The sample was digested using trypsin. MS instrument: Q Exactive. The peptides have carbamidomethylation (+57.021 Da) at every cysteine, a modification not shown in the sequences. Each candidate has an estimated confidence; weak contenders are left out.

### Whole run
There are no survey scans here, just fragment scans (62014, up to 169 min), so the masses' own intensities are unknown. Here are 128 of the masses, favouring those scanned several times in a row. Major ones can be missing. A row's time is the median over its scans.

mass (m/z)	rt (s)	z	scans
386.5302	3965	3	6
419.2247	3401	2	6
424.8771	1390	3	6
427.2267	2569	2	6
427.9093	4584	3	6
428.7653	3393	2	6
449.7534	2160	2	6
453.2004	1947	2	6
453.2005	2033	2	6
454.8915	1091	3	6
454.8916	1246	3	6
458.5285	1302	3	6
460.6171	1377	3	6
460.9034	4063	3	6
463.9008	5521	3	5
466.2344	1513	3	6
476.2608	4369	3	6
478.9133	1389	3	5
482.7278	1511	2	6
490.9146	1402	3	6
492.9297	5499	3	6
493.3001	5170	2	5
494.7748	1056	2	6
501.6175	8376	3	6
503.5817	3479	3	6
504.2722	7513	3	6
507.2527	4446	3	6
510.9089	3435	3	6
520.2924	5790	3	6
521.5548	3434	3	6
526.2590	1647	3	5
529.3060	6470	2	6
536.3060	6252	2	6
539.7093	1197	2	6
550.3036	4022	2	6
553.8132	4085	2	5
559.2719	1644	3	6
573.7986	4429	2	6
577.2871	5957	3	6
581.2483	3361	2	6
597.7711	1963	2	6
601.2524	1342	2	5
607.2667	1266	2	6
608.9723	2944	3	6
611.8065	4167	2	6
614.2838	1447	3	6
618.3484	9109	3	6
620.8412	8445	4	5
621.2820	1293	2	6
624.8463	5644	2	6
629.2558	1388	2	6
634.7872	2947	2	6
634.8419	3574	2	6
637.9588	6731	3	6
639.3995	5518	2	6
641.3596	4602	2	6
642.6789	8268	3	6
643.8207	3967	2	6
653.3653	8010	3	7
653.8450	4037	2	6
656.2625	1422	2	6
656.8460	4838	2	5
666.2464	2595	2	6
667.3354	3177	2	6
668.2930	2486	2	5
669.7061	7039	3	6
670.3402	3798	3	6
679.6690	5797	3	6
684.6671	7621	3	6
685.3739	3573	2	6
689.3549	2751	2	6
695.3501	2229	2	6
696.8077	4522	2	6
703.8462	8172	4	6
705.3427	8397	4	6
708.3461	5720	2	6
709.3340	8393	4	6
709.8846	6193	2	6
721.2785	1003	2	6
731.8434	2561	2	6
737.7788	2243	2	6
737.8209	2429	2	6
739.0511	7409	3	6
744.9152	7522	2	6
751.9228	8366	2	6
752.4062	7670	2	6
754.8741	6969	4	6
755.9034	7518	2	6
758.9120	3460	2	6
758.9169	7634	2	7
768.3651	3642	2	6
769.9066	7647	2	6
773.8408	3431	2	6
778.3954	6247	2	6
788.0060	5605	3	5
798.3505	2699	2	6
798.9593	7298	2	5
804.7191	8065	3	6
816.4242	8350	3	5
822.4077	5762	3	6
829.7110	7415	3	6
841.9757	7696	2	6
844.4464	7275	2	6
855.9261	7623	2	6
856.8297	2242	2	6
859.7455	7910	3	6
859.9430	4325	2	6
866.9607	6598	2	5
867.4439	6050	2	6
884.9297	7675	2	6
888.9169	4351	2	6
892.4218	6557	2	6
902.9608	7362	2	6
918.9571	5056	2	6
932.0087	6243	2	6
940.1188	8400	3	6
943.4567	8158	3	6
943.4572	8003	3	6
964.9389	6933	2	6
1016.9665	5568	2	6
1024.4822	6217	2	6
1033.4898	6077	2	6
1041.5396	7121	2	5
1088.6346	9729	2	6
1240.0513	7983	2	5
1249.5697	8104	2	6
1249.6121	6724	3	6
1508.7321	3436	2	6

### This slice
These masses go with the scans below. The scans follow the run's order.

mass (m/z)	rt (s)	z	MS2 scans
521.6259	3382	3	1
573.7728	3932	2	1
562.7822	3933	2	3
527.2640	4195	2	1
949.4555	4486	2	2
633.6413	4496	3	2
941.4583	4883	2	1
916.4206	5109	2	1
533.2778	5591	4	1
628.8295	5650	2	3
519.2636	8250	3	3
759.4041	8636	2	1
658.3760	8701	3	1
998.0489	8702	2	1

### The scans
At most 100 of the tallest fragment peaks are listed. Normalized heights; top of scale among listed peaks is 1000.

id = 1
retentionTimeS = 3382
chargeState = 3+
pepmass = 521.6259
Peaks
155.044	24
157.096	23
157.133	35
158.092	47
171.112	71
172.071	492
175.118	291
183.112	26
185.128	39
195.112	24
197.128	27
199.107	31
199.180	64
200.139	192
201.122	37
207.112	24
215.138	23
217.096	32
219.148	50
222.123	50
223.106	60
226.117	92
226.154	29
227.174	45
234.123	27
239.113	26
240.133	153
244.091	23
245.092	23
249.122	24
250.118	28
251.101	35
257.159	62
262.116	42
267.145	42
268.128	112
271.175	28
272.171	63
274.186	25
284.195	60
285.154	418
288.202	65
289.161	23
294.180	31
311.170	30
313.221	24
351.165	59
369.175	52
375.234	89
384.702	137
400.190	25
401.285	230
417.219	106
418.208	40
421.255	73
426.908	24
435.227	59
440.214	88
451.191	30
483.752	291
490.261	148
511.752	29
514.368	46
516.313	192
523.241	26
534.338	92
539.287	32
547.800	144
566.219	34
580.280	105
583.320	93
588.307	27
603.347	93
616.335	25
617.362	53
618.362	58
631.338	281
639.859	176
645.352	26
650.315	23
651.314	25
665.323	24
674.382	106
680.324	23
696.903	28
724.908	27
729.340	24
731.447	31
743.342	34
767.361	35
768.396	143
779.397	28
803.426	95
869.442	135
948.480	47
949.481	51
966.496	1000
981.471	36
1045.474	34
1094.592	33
Suggested sequence: unassigned

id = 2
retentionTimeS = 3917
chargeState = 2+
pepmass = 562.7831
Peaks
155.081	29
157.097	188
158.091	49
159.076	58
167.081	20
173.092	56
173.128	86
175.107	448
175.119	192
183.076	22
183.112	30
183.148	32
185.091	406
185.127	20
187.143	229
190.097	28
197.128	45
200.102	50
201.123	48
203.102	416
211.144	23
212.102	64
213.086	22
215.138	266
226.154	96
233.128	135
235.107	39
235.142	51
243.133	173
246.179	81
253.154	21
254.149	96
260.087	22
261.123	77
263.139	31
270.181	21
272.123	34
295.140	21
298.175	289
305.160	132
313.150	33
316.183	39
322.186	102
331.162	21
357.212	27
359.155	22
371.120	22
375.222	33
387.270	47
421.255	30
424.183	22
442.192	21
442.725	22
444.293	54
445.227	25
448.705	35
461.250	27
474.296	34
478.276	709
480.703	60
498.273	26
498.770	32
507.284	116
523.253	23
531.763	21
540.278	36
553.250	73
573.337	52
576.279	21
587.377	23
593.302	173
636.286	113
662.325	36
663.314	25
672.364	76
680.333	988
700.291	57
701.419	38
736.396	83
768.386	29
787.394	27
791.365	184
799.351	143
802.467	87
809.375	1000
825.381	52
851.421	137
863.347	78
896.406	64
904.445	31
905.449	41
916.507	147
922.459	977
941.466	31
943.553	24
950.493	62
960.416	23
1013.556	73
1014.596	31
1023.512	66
Suggested sequence: TTLESDGVFR
Probability correct: 0.99
Peak assignments: 175.119: y(1)+ +R, 322.186: y(2)+ +F, 421.255: y(3)+ +V, 478.276: y(4)+ +G, 593.302: y(5)+ +D, 680.333: y(6)+ +S, 809.375: y(7)+ +E, 922.459: y(8)+ +L, 1023.512: y(9)+ +T, 203.102: b(2)+ +TT, 316.183: b(3)+ +L, 445.227: b(4)+ +E, 158.091: y(1)-NH3+, 305.160: y(2)-NH3+, 461.250: y(4)-NH3+, 576.279: y(5)-NH3+, 662.325: y(6)-H2O+, 791.365: y(7)-H2O+, 904.445: y(8)-H2O+, 185.091: b(2)-H2O+, 298.175: b(3)-H2O+, 175.107: a(2)+, 157.097: internal-GV, 187.143: internal-TL-CO, 197.128: internal-TL-H2O, 215.138: internal-TL, 243.133: internal-LE, 260.087: internal-SDG, 272.123: internal-DGV, 359.155: internal-SDGV

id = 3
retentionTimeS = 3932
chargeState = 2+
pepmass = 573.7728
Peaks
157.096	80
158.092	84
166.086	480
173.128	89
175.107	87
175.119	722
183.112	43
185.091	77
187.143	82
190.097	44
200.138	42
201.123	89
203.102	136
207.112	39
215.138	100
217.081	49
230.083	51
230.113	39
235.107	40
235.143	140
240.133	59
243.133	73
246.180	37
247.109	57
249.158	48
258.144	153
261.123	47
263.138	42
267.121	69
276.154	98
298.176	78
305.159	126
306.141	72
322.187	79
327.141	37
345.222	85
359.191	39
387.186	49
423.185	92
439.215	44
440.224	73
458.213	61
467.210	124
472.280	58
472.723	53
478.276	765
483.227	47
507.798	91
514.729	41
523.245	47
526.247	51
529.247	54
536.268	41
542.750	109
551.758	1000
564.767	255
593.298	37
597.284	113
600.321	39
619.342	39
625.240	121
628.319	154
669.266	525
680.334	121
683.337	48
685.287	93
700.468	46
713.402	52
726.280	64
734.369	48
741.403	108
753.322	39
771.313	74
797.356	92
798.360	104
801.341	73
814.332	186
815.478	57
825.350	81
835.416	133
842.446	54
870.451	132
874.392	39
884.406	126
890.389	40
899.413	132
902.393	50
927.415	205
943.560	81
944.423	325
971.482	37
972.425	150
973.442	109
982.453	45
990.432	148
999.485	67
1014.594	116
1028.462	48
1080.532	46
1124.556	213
Against scan 2, this peptide measures about 21.98 Da heavier. Shared peaks include scan 2's b(2)+, y(1)+, y(2)+, y(4)+, y(5)+ and y(6)+. Shifted by that mass: that scan's b(4)+ to 467.210.
Suggested sequence: TTLESDGVFR + a sodium ion in place of a proton (+21.982 Da) (site open)
Probability correct: 0.90
Peak assignments: 175.119: y(1)+ +R, 322.187: y(2)+ +F, 478.276: y(4)+ +GV, 593.298: y(5)+ +D, 680.334: y(6)+ +S, 472.723: y(8)++ +LE[Cation:Na], 523.245: y(9)++ +T, 203.102: b(2)+ +TT, 467.210: b(4)+ +LE[Cation:Na], 669.266: b(6)+ +SD, 726.280: b(7)+ +G, 825.350: b(8)+ +V, 972.425: b(9)+ +F, 158.092: y(1)-NH3+, 305.159: y(2)-NH3+, 814.332: y(7)-NH3+, 927.415: y(8)-NH3+, 1028.462: y(9)-NH3+, 514.729: y(9)-NH3++, 185.091: b(2)-H2O+, 298.176: b(3)-H2O+, 175.107: a(2)+, 439.215: a(4)+, 564.767: precursor-H2O++

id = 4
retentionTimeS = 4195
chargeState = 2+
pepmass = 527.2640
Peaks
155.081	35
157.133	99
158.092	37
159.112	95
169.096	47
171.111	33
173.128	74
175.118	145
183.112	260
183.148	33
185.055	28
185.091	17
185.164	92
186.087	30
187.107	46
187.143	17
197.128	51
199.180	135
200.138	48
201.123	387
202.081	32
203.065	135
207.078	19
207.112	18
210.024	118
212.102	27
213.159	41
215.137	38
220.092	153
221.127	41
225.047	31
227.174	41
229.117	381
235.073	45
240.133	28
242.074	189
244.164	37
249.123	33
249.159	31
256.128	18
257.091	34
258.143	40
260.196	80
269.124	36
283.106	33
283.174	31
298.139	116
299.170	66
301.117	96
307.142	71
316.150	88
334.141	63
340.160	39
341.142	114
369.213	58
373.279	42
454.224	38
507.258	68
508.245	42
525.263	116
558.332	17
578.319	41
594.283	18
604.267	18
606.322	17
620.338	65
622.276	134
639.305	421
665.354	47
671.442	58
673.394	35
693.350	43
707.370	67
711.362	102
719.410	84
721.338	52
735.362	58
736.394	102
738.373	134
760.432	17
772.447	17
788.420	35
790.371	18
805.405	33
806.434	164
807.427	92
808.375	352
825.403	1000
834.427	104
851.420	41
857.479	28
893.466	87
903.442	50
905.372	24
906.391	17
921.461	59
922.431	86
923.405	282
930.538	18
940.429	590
Suggested sequence: DISIDEIAR with a sodium ion in place of a proton (+21.982 Da); the site is not settled
Probability correct: 0.65
Other candidates: IDSIDEIAR plus a sodium ion in place of a proton (+21.982 Da), site not determined (0.20); something unlisted (0.15)
The peaks leave doubt about the order of one residue pair.
Peak assignments for the leading candidate: 175.118: y(1)+ +R, 738.373: y(6)+, 825.403: y(7)+ +S, 229.117: b(2)+ +DI, 316.150: b(3)+ +S, 808.375: b(7)+, 158.092: y(1)-NH3+, 721.338: y(6)-NH3+, 921.461: y(8)-NH3+, 298.139: b(3)-H2O+, 201.123: a(2)+

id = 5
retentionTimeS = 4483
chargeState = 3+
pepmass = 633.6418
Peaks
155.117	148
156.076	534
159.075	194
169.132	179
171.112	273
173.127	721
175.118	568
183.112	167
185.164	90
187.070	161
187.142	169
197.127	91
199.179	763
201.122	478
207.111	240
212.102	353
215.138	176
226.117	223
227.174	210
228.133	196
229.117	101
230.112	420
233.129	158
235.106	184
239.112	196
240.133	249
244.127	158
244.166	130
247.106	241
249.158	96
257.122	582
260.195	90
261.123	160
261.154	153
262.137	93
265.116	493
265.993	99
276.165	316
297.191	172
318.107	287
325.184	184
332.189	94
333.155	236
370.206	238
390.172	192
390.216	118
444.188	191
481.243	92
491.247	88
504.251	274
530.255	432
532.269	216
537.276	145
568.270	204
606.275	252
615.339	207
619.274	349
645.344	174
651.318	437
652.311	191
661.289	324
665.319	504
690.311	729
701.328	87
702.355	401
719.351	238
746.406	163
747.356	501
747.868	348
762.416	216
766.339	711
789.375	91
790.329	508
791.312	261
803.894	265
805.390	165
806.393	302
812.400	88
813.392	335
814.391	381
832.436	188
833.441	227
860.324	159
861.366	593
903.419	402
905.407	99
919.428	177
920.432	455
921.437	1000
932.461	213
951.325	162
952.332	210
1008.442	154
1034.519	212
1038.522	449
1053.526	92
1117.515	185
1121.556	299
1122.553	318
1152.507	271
Suggested sequence: M[Oxidation]IQTQTYLNVADNSGAR isolated at M+1
Probability correct: 0.90
Peak assignments: 175.118: y(1)+ +R, 390.216: y(4)+ +SGA, 504.251: y(5)+ +N, 619.274: y(6)+ +D, 690.311: y(7)+ +A, 789.375: y(8)+ +V, 903.419: y(9)+ +N, 261.123: b(2)+ +M[Oxidation]I, 719.351: b(6)+, 197.127: b(2)-CH4SO+, 325.184: b(3)-CH4SO+, 701.328: b(6)-H2O+, 233.129: a(2)+

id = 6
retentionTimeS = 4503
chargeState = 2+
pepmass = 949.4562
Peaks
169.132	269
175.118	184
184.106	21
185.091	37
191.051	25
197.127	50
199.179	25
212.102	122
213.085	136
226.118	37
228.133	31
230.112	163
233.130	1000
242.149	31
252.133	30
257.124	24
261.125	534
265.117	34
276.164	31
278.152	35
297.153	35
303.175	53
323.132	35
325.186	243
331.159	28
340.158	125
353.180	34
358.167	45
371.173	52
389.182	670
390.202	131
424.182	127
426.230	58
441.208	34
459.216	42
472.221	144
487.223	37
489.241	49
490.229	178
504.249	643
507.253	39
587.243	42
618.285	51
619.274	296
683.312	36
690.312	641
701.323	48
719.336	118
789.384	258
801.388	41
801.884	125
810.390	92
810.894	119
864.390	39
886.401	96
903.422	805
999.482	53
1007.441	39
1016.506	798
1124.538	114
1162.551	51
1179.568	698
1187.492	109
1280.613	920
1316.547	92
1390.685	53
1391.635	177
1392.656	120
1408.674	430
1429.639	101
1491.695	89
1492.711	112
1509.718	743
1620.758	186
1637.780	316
Suggested sequence: M[Oxidation]IQTQTYLNVADNSGAR
Probability correct: 0.99
Peak assignments: 175.118: y(1)+ +R, 303.175: y(3)+ +GA, 504.249: y(5)+ +NS, 619.274: y(6)+ +D, 690.312: y(7)+ +A, 789.384: y(8)+ +V, 903.422: y(9)+ +N, 1016.506: y(10)+ +L, 1179.568: y(11)+ +Y, 1280.613: y(12)+ +T, 1408.674: y(13)+ +Q, 1509.718: y(14)+ +T, 1637.780: y(15)+ +Q, 261.125: b(2)+ +M[Oxidation]I, 389.182: b(3)+ +Q, 490.229: b(4)+ +T, 618.285: b(5)+ +Q, 719.336: b(6)+ +T, 487.223: y(5)-NH3+, 886.401: y(9)-NH3+, 999.482: y(10)-NH3+, 1162.551: y(11)-NH3+, 1391.635: y(13)-NH3+, 1620.758: y(15)-NH3+, 810.390: y(15)-H2O++, 197.127: b(2)-CH4SO+, 325.186: b(3)-CH4SO+, 371.173: b(3)-H2O+, 426.230: b(4)-CH4SO+, 472.221: b(4)-H2O+, 701.323: b(6)-H2O+, 864.390: b(7)-H2O+, 233.130: a(2)+, 212.102: internal-QT-H2O, 228.133: internal-LN, 230.112: internal-QT, 242.149: internal-IQ, 265.117: internal-TY, 331.159: internal-TQT, 340.158: internal-QTQ-H2O, 358.167: internal-QTQ, 459.216: internal-QTQT, 810.894: y(15)-H2O++ isotope

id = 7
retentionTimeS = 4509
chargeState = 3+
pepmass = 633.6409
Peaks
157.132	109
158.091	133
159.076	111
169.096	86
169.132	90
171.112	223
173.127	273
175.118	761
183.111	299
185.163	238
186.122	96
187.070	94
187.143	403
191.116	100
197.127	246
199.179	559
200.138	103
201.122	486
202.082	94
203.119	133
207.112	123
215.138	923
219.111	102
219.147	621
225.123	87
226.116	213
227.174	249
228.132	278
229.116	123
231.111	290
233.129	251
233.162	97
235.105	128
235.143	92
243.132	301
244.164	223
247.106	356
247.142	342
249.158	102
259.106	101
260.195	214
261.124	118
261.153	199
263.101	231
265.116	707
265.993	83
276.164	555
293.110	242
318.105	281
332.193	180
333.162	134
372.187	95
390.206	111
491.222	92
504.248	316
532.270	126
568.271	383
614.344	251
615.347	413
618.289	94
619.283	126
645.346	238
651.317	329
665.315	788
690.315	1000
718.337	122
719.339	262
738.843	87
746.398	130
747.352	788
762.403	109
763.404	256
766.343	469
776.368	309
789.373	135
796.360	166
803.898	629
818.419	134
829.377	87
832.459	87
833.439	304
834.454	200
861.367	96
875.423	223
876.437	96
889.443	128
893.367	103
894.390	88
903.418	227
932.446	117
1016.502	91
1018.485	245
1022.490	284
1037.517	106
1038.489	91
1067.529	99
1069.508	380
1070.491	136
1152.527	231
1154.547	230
Suggested sequence: M[Oxidation]IQTQTYLNVADNSGAR isolated at M+1
Probability correct: 0.90
Peak assignments: 175.118: y(1)+ +R, 390.206: y(4)+ +SGA, 504.248: y(5)+ +N, 619.283: y(6)+ +D, 690.315: y(7)+ +A, 789.373: y(8)+ +V, 903.418: y(9)+ +N, 1016.502: y(10)+ +L, 261.124: b(2)+ +M[Oxidation]I, 618.289: b(5)+ +QTQ, 719.339: b(6)+ +T, 158.091: y(1)-NH3+, 197.127: b(2)-CH4SO+, 233.129: a(2)+

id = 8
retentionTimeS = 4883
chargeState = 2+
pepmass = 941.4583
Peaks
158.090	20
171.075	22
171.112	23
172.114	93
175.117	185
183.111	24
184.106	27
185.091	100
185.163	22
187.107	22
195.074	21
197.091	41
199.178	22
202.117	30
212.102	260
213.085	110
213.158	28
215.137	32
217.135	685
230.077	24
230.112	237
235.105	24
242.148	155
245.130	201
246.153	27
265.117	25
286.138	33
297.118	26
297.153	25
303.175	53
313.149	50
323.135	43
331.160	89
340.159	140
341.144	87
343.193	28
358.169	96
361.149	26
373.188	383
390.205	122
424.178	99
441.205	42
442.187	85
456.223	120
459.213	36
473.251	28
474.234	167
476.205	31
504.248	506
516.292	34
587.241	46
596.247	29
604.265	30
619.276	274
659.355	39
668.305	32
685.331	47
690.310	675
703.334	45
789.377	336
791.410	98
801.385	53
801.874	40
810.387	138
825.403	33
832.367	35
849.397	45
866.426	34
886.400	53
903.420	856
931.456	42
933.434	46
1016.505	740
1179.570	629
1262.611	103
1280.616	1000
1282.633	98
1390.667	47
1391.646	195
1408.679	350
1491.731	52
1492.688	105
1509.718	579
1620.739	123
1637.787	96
Relative to scan 6, this peptide measures about 16.00 Da lighter. The peaks in common include scan 6's y(8)+, y(9)+, y(10)+, y(11)+, y(12)+, y(13)+, y(14)+ and y(15)+. Moved by the same mass: that scan's b(2)+ to 245.130, b(3)+ to 373.188, b(4)+ to 474.234, b(6)+ to 703.334.
Suggested sequence: MIQTQTYLNVADNSGAR
Probability correct: 0.99
Peak assignments: 175.117: y(1)+ +R, 246.153: y(2)+ +A, 303.175: y(3)+ +G, 390.205: y(4)+ +S, 504.248: y(5)+ +N, 619.276: y(6)+ +D, 690.310: y(7)+ +A, 789.377: y(8)+ +V, 903.420: y(9)+ +N, 1016.505: y(10)+ +L, 1179.570: y(11)+ +Y, 1280.616: y(12)+ +T, 1408.679: y(13)+ +Q, 1509.718: y(14)+ +T, 1637.787: y(15)+ +Q, 245.130: b(2)+ +MI, 373.188: b(3)+ +Q, 474.234: b(4)+ +T, 703.334: b(6)+ +QT, 1492.688: b(13)+, 158.090: y(1)-NH3+, 886.400: y(9)-NH3+, 1262.611: y(12)-H2O+, 1390.667: y(13)-H2O+, 1391.646: y(13)-NH3+, 1620.739: y(15)-NH3+, 810.387: y(15)-H2O++, 456.223: b(4)-H2O+, 685.331: b(6)-H2O+, 217.135: a(2)+, 171.112: internal-VA, 202.117: internal-QT-CO, 212.102: internal-QT-H2O, 230.077: internal-DN, 230.112: internal-QT, 242.148: internal-IQ, 265.117: internal-TY, 286.138: internal-VAD, 313.149: internal-TQT-H2O, 331.160: internal-TQT, 340.159: internal-QTQ-H2O, 343.193: internal-IQT, 358.169: internal-QTQ, 459.213: internal-QTQT

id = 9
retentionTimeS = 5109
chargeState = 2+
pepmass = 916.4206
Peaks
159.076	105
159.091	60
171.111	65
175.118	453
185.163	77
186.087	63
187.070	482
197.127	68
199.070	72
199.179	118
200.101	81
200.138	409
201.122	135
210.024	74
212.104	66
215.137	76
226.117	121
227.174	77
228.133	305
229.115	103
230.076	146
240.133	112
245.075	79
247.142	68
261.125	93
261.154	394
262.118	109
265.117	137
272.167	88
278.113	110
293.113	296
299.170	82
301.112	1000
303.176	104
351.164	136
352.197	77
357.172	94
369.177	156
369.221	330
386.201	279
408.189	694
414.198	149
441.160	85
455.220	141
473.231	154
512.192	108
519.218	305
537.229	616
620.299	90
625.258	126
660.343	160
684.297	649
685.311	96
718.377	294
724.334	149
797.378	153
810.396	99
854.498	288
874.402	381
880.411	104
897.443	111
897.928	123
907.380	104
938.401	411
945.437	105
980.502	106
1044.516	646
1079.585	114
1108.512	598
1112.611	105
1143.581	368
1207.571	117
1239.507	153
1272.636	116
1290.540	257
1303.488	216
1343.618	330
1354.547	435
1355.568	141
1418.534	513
Suggested sequence: YGFGAEVGISTSM[Dioxidation]MPPR
Probability correct: 0.20
Other candidates: YGFGAEVGISTSMM[Dioxidation]PPR (0.15); something unlisted (0.65)
Too few site-determining ions to place the modification firmly.
Peak assignments for the leading candidate: 175.118: y(1)+ +R, 272.167: y(2)+ +P, 369.221: y(3)+ +P, 938.401: y(8)+, 1108.512: y(10)+ +GI, 1207.571: y(11)+ +V, 625.258: b(6)+, 724.334: b(7)+ +V, 352.197: y(3)-NH3+, 797.378: y(15)-H2O++

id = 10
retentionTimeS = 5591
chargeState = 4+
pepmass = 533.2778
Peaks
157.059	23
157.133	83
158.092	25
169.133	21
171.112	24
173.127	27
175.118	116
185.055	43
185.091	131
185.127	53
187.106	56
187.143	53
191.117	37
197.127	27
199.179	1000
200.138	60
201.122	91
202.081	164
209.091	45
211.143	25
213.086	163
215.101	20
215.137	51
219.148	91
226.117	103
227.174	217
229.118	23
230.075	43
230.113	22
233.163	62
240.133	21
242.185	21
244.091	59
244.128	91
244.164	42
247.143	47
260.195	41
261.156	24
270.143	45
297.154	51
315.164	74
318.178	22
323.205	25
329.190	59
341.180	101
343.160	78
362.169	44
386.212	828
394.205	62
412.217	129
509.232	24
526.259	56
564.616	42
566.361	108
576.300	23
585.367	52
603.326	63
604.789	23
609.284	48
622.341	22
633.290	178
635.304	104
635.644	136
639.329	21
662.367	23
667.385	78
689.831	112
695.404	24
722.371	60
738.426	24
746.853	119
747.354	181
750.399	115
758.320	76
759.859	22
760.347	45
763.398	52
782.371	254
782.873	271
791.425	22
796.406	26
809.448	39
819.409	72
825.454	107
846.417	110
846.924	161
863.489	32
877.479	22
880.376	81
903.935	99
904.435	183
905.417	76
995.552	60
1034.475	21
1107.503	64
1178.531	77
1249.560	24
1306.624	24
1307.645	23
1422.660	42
Suggested sequence: LIPDKANLGFRFPCDGPGR
Probability correct: 0.99
Peak assignments: 175.118: y(1)+ +R, 329.190: y(3)+ +PG, 386.212: y(4)+ +G, 758.320: y(7)+ +PCD, 633.290: y(11)++, 689.831: y(12)++ +L, 746.853: y(13)++ +N, 782.371: y(14)++ +A, 846.417: y(15)++ +K, 564.616: y(15)+++, 903.935: y(16)++ +D, 635.304: y(17)+++ +P, 227.174: b(2)+ +LI, 158.092: y(1)-NH3+, 199.179: a(2)+, 315.164: internal-DKA, 318.178: internal-LGF, 341.180: internal-PDK, 412.217: internal-PDKA, 526.259: internal-PDKAN, 635.644: y(17)+++ isotope, 747.354: y(13)++ isotope, 782.873: y(14)++ isotope, 846.924: y(15)++ isotope, 904.435: y(16)++ isotope

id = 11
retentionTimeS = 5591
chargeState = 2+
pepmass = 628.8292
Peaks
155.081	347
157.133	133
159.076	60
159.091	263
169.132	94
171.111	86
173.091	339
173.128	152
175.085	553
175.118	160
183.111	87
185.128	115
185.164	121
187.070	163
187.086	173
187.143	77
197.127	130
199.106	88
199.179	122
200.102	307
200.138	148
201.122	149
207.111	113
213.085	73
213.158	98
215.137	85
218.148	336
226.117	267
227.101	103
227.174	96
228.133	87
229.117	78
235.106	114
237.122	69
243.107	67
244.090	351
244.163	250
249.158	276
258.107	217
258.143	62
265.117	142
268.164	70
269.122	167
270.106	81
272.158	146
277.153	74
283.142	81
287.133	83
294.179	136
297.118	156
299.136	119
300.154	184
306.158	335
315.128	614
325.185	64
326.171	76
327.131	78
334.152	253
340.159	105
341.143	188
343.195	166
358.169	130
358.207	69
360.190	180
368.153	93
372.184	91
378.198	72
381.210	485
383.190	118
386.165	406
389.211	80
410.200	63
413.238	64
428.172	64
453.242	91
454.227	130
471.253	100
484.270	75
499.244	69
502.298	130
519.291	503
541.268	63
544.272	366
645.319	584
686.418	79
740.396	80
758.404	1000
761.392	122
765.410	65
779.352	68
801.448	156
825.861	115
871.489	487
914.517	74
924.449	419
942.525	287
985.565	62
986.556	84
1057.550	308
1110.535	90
Suggested sequence: AGADAILTYYAK
Probability correct: 0.99
Peak assignments: 218.148: y(2)+ +AK, 381.210: y(3)+ +Y, 544.272: y(4)+ +Y, 645.319: y(5)+ +T, 758.404: y(6)+ +L, 871.489: y(7)+ +I, 942.525: y(8)+ +A, 1057.550: y(9)+ +D, 200.102: b(3)+ +AGA, 315.128: b(4)+ +D, 386.165: b(5)+ +A, 499.244: b(6)+ +I, 1110.535: b(11)+, 200.138: y(2)-H2O+, 201.122: y(2)-NH3+, 740.396: y(6)-H2O+, 297.118: b(4)-H2O+, 368.153: b(5)-H2O+, 287.133: a(4)+, 358.169: a(5)+, 471.253: a(6)+, 244.090: internal-GAD, 258.107: internal-ADA, 300.154: internal-DAI, 360.190: internal-LTY-H2O, 378.198: internal-LTY, 413.238: internal-DAIL

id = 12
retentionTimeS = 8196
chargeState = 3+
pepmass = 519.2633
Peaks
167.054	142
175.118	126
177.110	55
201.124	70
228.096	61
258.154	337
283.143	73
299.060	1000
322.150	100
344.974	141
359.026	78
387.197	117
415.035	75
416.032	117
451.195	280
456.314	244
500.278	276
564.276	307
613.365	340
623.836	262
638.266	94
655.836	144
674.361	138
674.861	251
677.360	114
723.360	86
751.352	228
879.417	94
Suggested sequence: GSTGEALLQLLEM[Oxidation]R with a sodium ion in place of a proton (+21.982 Da) (unlocalised)
Probability correct: 0.90
Peak assignments: 175.118: y(1)+ +R, 322.150: y(2)+ +M[Oxidation], 451.195: y(3)+ +E, 564.276: y(4)+ +L, 677.360: y(5)+ +L, 655.836: y(11)++, 638.266: b(7)+, 751.352: b(8)+ +L, 879.417: b(9)+ +Q, 258.154: y(2)-CH4SO+, 387.197: y(3)-CH4SO+, 500.278: y(4)-CH4SO+, 613.365: y(5)-CH4SO+, 623.836: y(11)-CH4SO++, 228.096: b(3)-H2O+, 723.360: a(8)+

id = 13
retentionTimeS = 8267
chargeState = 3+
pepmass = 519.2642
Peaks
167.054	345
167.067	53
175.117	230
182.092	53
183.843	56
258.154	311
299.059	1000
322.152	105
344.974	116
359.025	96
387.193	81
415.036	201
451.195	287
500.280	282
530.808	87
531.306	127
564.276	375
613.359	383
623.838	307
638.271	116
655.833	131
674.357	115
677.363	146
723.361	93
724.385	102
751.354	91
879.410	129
Same precursor as scan 12. The peaks in common include scan 12's b(8)+, b(9)+, y(1)+, y(2)+, y(3)+, y(4)+, y(5)+ and y(11)++.
Suggested sequence: GSTGEALLQLLEM[Oxidation]R plus a sodium ion in place of a proton (+21.982 Da), site not determined
Probability correct: 0.90
Peak assignments: 175.117: y(1)+ +R, 322.152: y(2)+ +M[Oxidation], 451.195: y(3)+ +E, 564.276: y(4)+ +L, 677.363: y(5)+ +L, 655.833: y(11)++, 638.271: b(7)+, 751.354: b(8)+ +L, 879.410: b(9)+ +Q, 258.154: y(2)-CH4SO+, 387.193: y(3)-CH4SO+, 500.280: y(4)-CH4SO+, 613.359: y(5)-CH4SO+, 623.838: y(11)-CH4SO++, 723.361: a(8)+

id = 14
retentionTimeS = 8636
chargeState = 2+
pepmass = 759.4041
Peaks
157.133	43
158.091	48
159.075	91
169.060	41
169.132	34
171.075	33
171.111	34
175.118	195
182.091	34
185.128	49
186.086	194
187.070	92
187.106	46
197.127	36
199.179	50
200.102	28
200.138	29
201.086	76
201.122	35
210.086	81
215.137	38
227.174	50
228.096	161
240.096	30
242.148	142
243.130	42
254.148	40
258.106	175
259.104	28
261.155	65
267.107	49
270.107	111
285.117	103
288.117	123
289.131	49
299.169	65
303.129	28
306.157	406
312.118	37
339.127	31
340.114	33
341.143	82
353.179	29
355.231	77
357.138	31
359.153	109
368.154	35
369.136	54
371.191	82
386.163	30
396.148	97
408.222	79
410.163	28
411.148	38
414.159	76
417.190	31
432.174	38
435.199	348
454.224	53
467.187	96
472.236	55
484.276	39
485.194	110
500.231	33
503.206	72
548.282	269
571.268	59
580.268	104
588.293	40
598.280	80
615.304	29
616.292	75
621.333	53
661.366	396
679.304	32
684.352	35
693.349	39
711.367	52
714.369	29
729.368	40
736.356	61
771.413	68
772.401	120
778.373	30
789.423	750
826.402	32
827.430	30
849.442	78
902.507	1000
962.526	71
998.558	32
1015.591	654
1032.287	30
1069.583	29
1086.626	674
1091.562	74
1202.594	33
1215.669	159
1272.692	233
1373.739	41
Suggested sequence: GSTGEALLQLLEMR
Probability correct: 0.99
Peak assignments: 175.118: y(1)+ +R, 306.157: y(2)+ +M, 435.199: y(3)+ +E, 548.282: y(4)+ +L, 661.366: y(5)+ +L, 789.423: y(6)+ +Q, 902.507: y(7)+ +L, 1015.591: y(8)+ +L, 1086.626: y(9)+ +A, 1215.669: y(10)+ +E, 1272.692: y(11)+ +G, 1373.739: y(12)+ +T, 303.129: b(4)+, 432.174: b(5)+ +E, 503.206: b(6)+ +A, 616.292: b(7)+ +L, 729.368: b(8)+ +L, 158.091: y(1)-NH3+, 289.131: y(2)-NH3+, 417.190: y(3)-H2O+, 771.413: y(6)-H2O+, 772.401: y(6)-NH3+, 998.558: y(8)-NH3+, 228.096: b(3)-H2O+, 285.117: b(4)-H2O+, 414.159: b(5)-H2O+, 485.194: b(6)-H2O+, 598.280: b(7)-H2O+, 711.367: b(8)-H2O+, 588.293: a(7)+, 157.133: internal-AL-CO, 159.075: internal-TG, 169.060: internal-GE-H2O, 185.128: internal-AL, 187.070: internal-GE, 199.179: internal-LL-CO, 201.086: internal-EA, 215.137: internal-LE-CO, 227.174: internal-LL, 240.096: internal-GEA-H2O, 242.148: internal-LQ, 243.130: internal-LE, 258.106: internal-GEA, 270.107: internal-TGE-H2O, 288.117: internal-TGE, 355.231: internal-LLQ, 359.153: internal-TGEA, 371.191: internal-GEAL, 484.276: internal-QLLE

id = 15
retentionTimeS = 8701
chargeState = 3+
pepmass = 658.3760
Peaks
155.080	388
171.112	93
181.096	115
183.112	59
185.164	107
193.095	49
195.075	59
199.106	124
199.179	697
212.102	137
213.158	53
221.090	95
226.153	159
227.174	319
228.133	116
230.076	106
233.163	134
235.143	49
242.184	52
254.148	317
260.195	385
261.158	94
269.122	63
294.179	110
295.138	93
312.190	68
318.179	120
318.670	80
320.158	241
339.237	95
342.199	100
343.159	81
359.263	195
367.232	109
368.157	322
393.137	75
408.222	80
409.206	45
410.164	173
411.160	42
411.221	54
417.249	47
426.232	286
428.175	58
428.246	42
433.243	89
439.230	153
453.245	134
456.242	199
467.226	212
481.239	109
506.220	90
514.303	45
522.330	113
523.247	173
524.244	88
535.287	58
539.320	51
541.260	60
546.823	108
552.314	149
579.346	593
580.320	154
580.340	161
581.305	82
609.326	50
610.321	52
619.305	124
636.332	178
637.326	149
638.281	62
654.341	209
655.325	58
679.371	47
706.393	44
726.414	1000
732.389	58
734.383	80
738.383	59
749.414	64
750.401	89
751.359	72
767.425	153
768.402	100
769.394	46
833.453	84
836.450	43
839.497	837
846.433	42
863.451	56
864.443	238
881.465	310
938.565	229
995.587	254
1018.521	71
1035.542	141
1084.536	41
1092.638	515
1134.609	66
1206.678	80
Suggested sequence: IIDNPTLNPGVIFGYVLK
Probability correct: 0.99
Peak assignments: 260.195: y(2)+ +LK, 359.263: y(3)+ +V, 522.330: y(4)+ +Y, 579.346: y(5)+ +G, 726.414: y(6)+ +F, 839.497: y(7)+ +I, 938.565: y(8)+ +V, 995.587: y(9)+ +G, 1092.638: y(10)+ +P, 546.823: y(10)++, 1206.678: y(11)+ +N, 227.174: b(2)+ +II, 342.199: b(3)+ +D, 456.242: b(4)+ +N, 654.341: b(6)+ +PT, 767.425: b(7)+ +L, 881.465: b(8)+ +N, 1035.542: b(10)+ +PG, 1134.609: b(11)+ +V, 242.184: y(2)-H2O+, 535.287: b(5)-H2O+, 636.332: b(6)-H2O+, 749.414: b(7)-H2O+, 750.401: b(7)-NH3+, 863.451: b(8)-H2O+, 864.443: b(8)-NH3+, 1018.521: b(10)-NH3+, 199.179: a(2)+, 428.246: a(4)+, 155.080: internal-PG, 171.112: internal-PT-CO, 181.096: internal-PT-H2O, 185.164: internal-VI-CO, 193.095: internal-GY-CO, 199.106: internal-PT, 212.102: internal-NP, 213.158: internal-VI, 221.090: internal-GY, 228.133: internal-LN, 230.076: internal-DN, 233.163: internal-IF-CO, 254.148: internal-PGV, 261.158: internal-IF, 269.122: internal-NPG, 294.179: internal-PTL-H2O, 312.190: internal-PTL, 318.179: internal-IFG, 320.158: internal-GYV, 343.159: internal-IDN, 367.232: internal-PGVI, 368.157: internal-FGY, 417.249: internal-GVIF, 426.232: internal-NPTL, 428.175: internal-DNPT, 433.243: internal-GYVL, 467.226: internal-FGYV, 481.239: internal-IFGY, 514.303: internal-PGVIF

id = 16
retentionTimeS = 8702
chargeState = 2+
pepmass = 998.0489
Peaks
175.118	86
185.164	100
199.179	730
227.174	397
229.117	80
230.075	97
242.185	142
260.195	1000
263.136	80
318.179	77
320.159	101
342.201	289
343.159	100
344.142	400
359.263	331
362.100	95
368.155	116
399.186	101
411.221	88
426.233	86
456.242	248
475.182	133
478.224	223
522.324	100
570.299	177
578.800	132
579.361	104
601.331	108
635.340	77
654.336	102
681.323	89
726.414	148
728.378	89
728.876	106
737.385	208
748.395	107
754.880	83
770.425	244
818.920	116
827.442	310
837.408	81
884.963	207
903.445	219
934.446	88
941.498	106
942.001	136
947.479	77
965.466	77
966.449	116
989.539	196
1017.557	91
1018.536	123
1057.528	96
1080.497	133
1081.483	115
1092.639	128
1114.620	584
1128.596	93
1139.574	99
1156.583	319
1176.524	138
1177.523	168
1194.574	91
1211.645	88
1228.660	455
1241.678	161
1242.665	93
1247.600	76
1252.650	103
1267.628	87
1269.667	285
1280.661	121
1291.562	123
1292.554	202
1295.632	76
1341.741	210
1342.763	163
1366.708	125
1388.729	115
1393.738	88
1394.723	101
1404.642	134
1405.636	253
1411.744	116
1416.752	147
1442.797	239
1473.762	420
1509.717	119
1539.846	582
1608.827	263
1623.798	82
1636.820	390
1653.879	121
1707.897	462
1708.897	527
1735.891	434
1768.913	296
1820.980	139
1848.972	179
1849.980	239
Suggested sequence: unassigned

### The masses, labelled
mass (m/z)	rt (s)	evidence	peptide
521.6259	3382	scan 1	unlabelled
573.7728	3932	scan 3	TTLESDGVFR plus a sodium ion in place of a proton (+21.982 Da), site not determined
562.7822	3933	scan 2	TTLESDGVFR
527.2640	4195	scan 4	DISIDEIAR with a sodium ion in place of a proton (+21.982 Da); the site is not settled (uncertain)
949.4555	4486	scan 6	M[Oxidation]IQTQTYLNVADNSGAR
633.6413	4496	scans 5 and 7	M[Oxidation]IQTQTYLNVADNSGAR isolated at M+1
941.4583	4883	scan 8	MIQTQTYLNVADNSGAR
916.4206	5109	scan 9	YGFGAEVGISTSM[Dioxidation]MPPR (only a guess)
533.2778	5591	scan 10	LIPDKANLGFRFPCDGPGR
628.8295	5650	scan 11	AGADAILTYYAK
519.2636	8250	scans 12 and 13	GSTGEALLQLLEM[Oxidation]R with a sodium ion in place of a proton (+21.982 Da); the site is not settled
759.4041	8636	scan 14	GSTGEALLQLLEMR
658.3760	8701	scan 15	IIDNPTLNPGVIFGYVLK
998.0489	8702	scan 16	unlabelled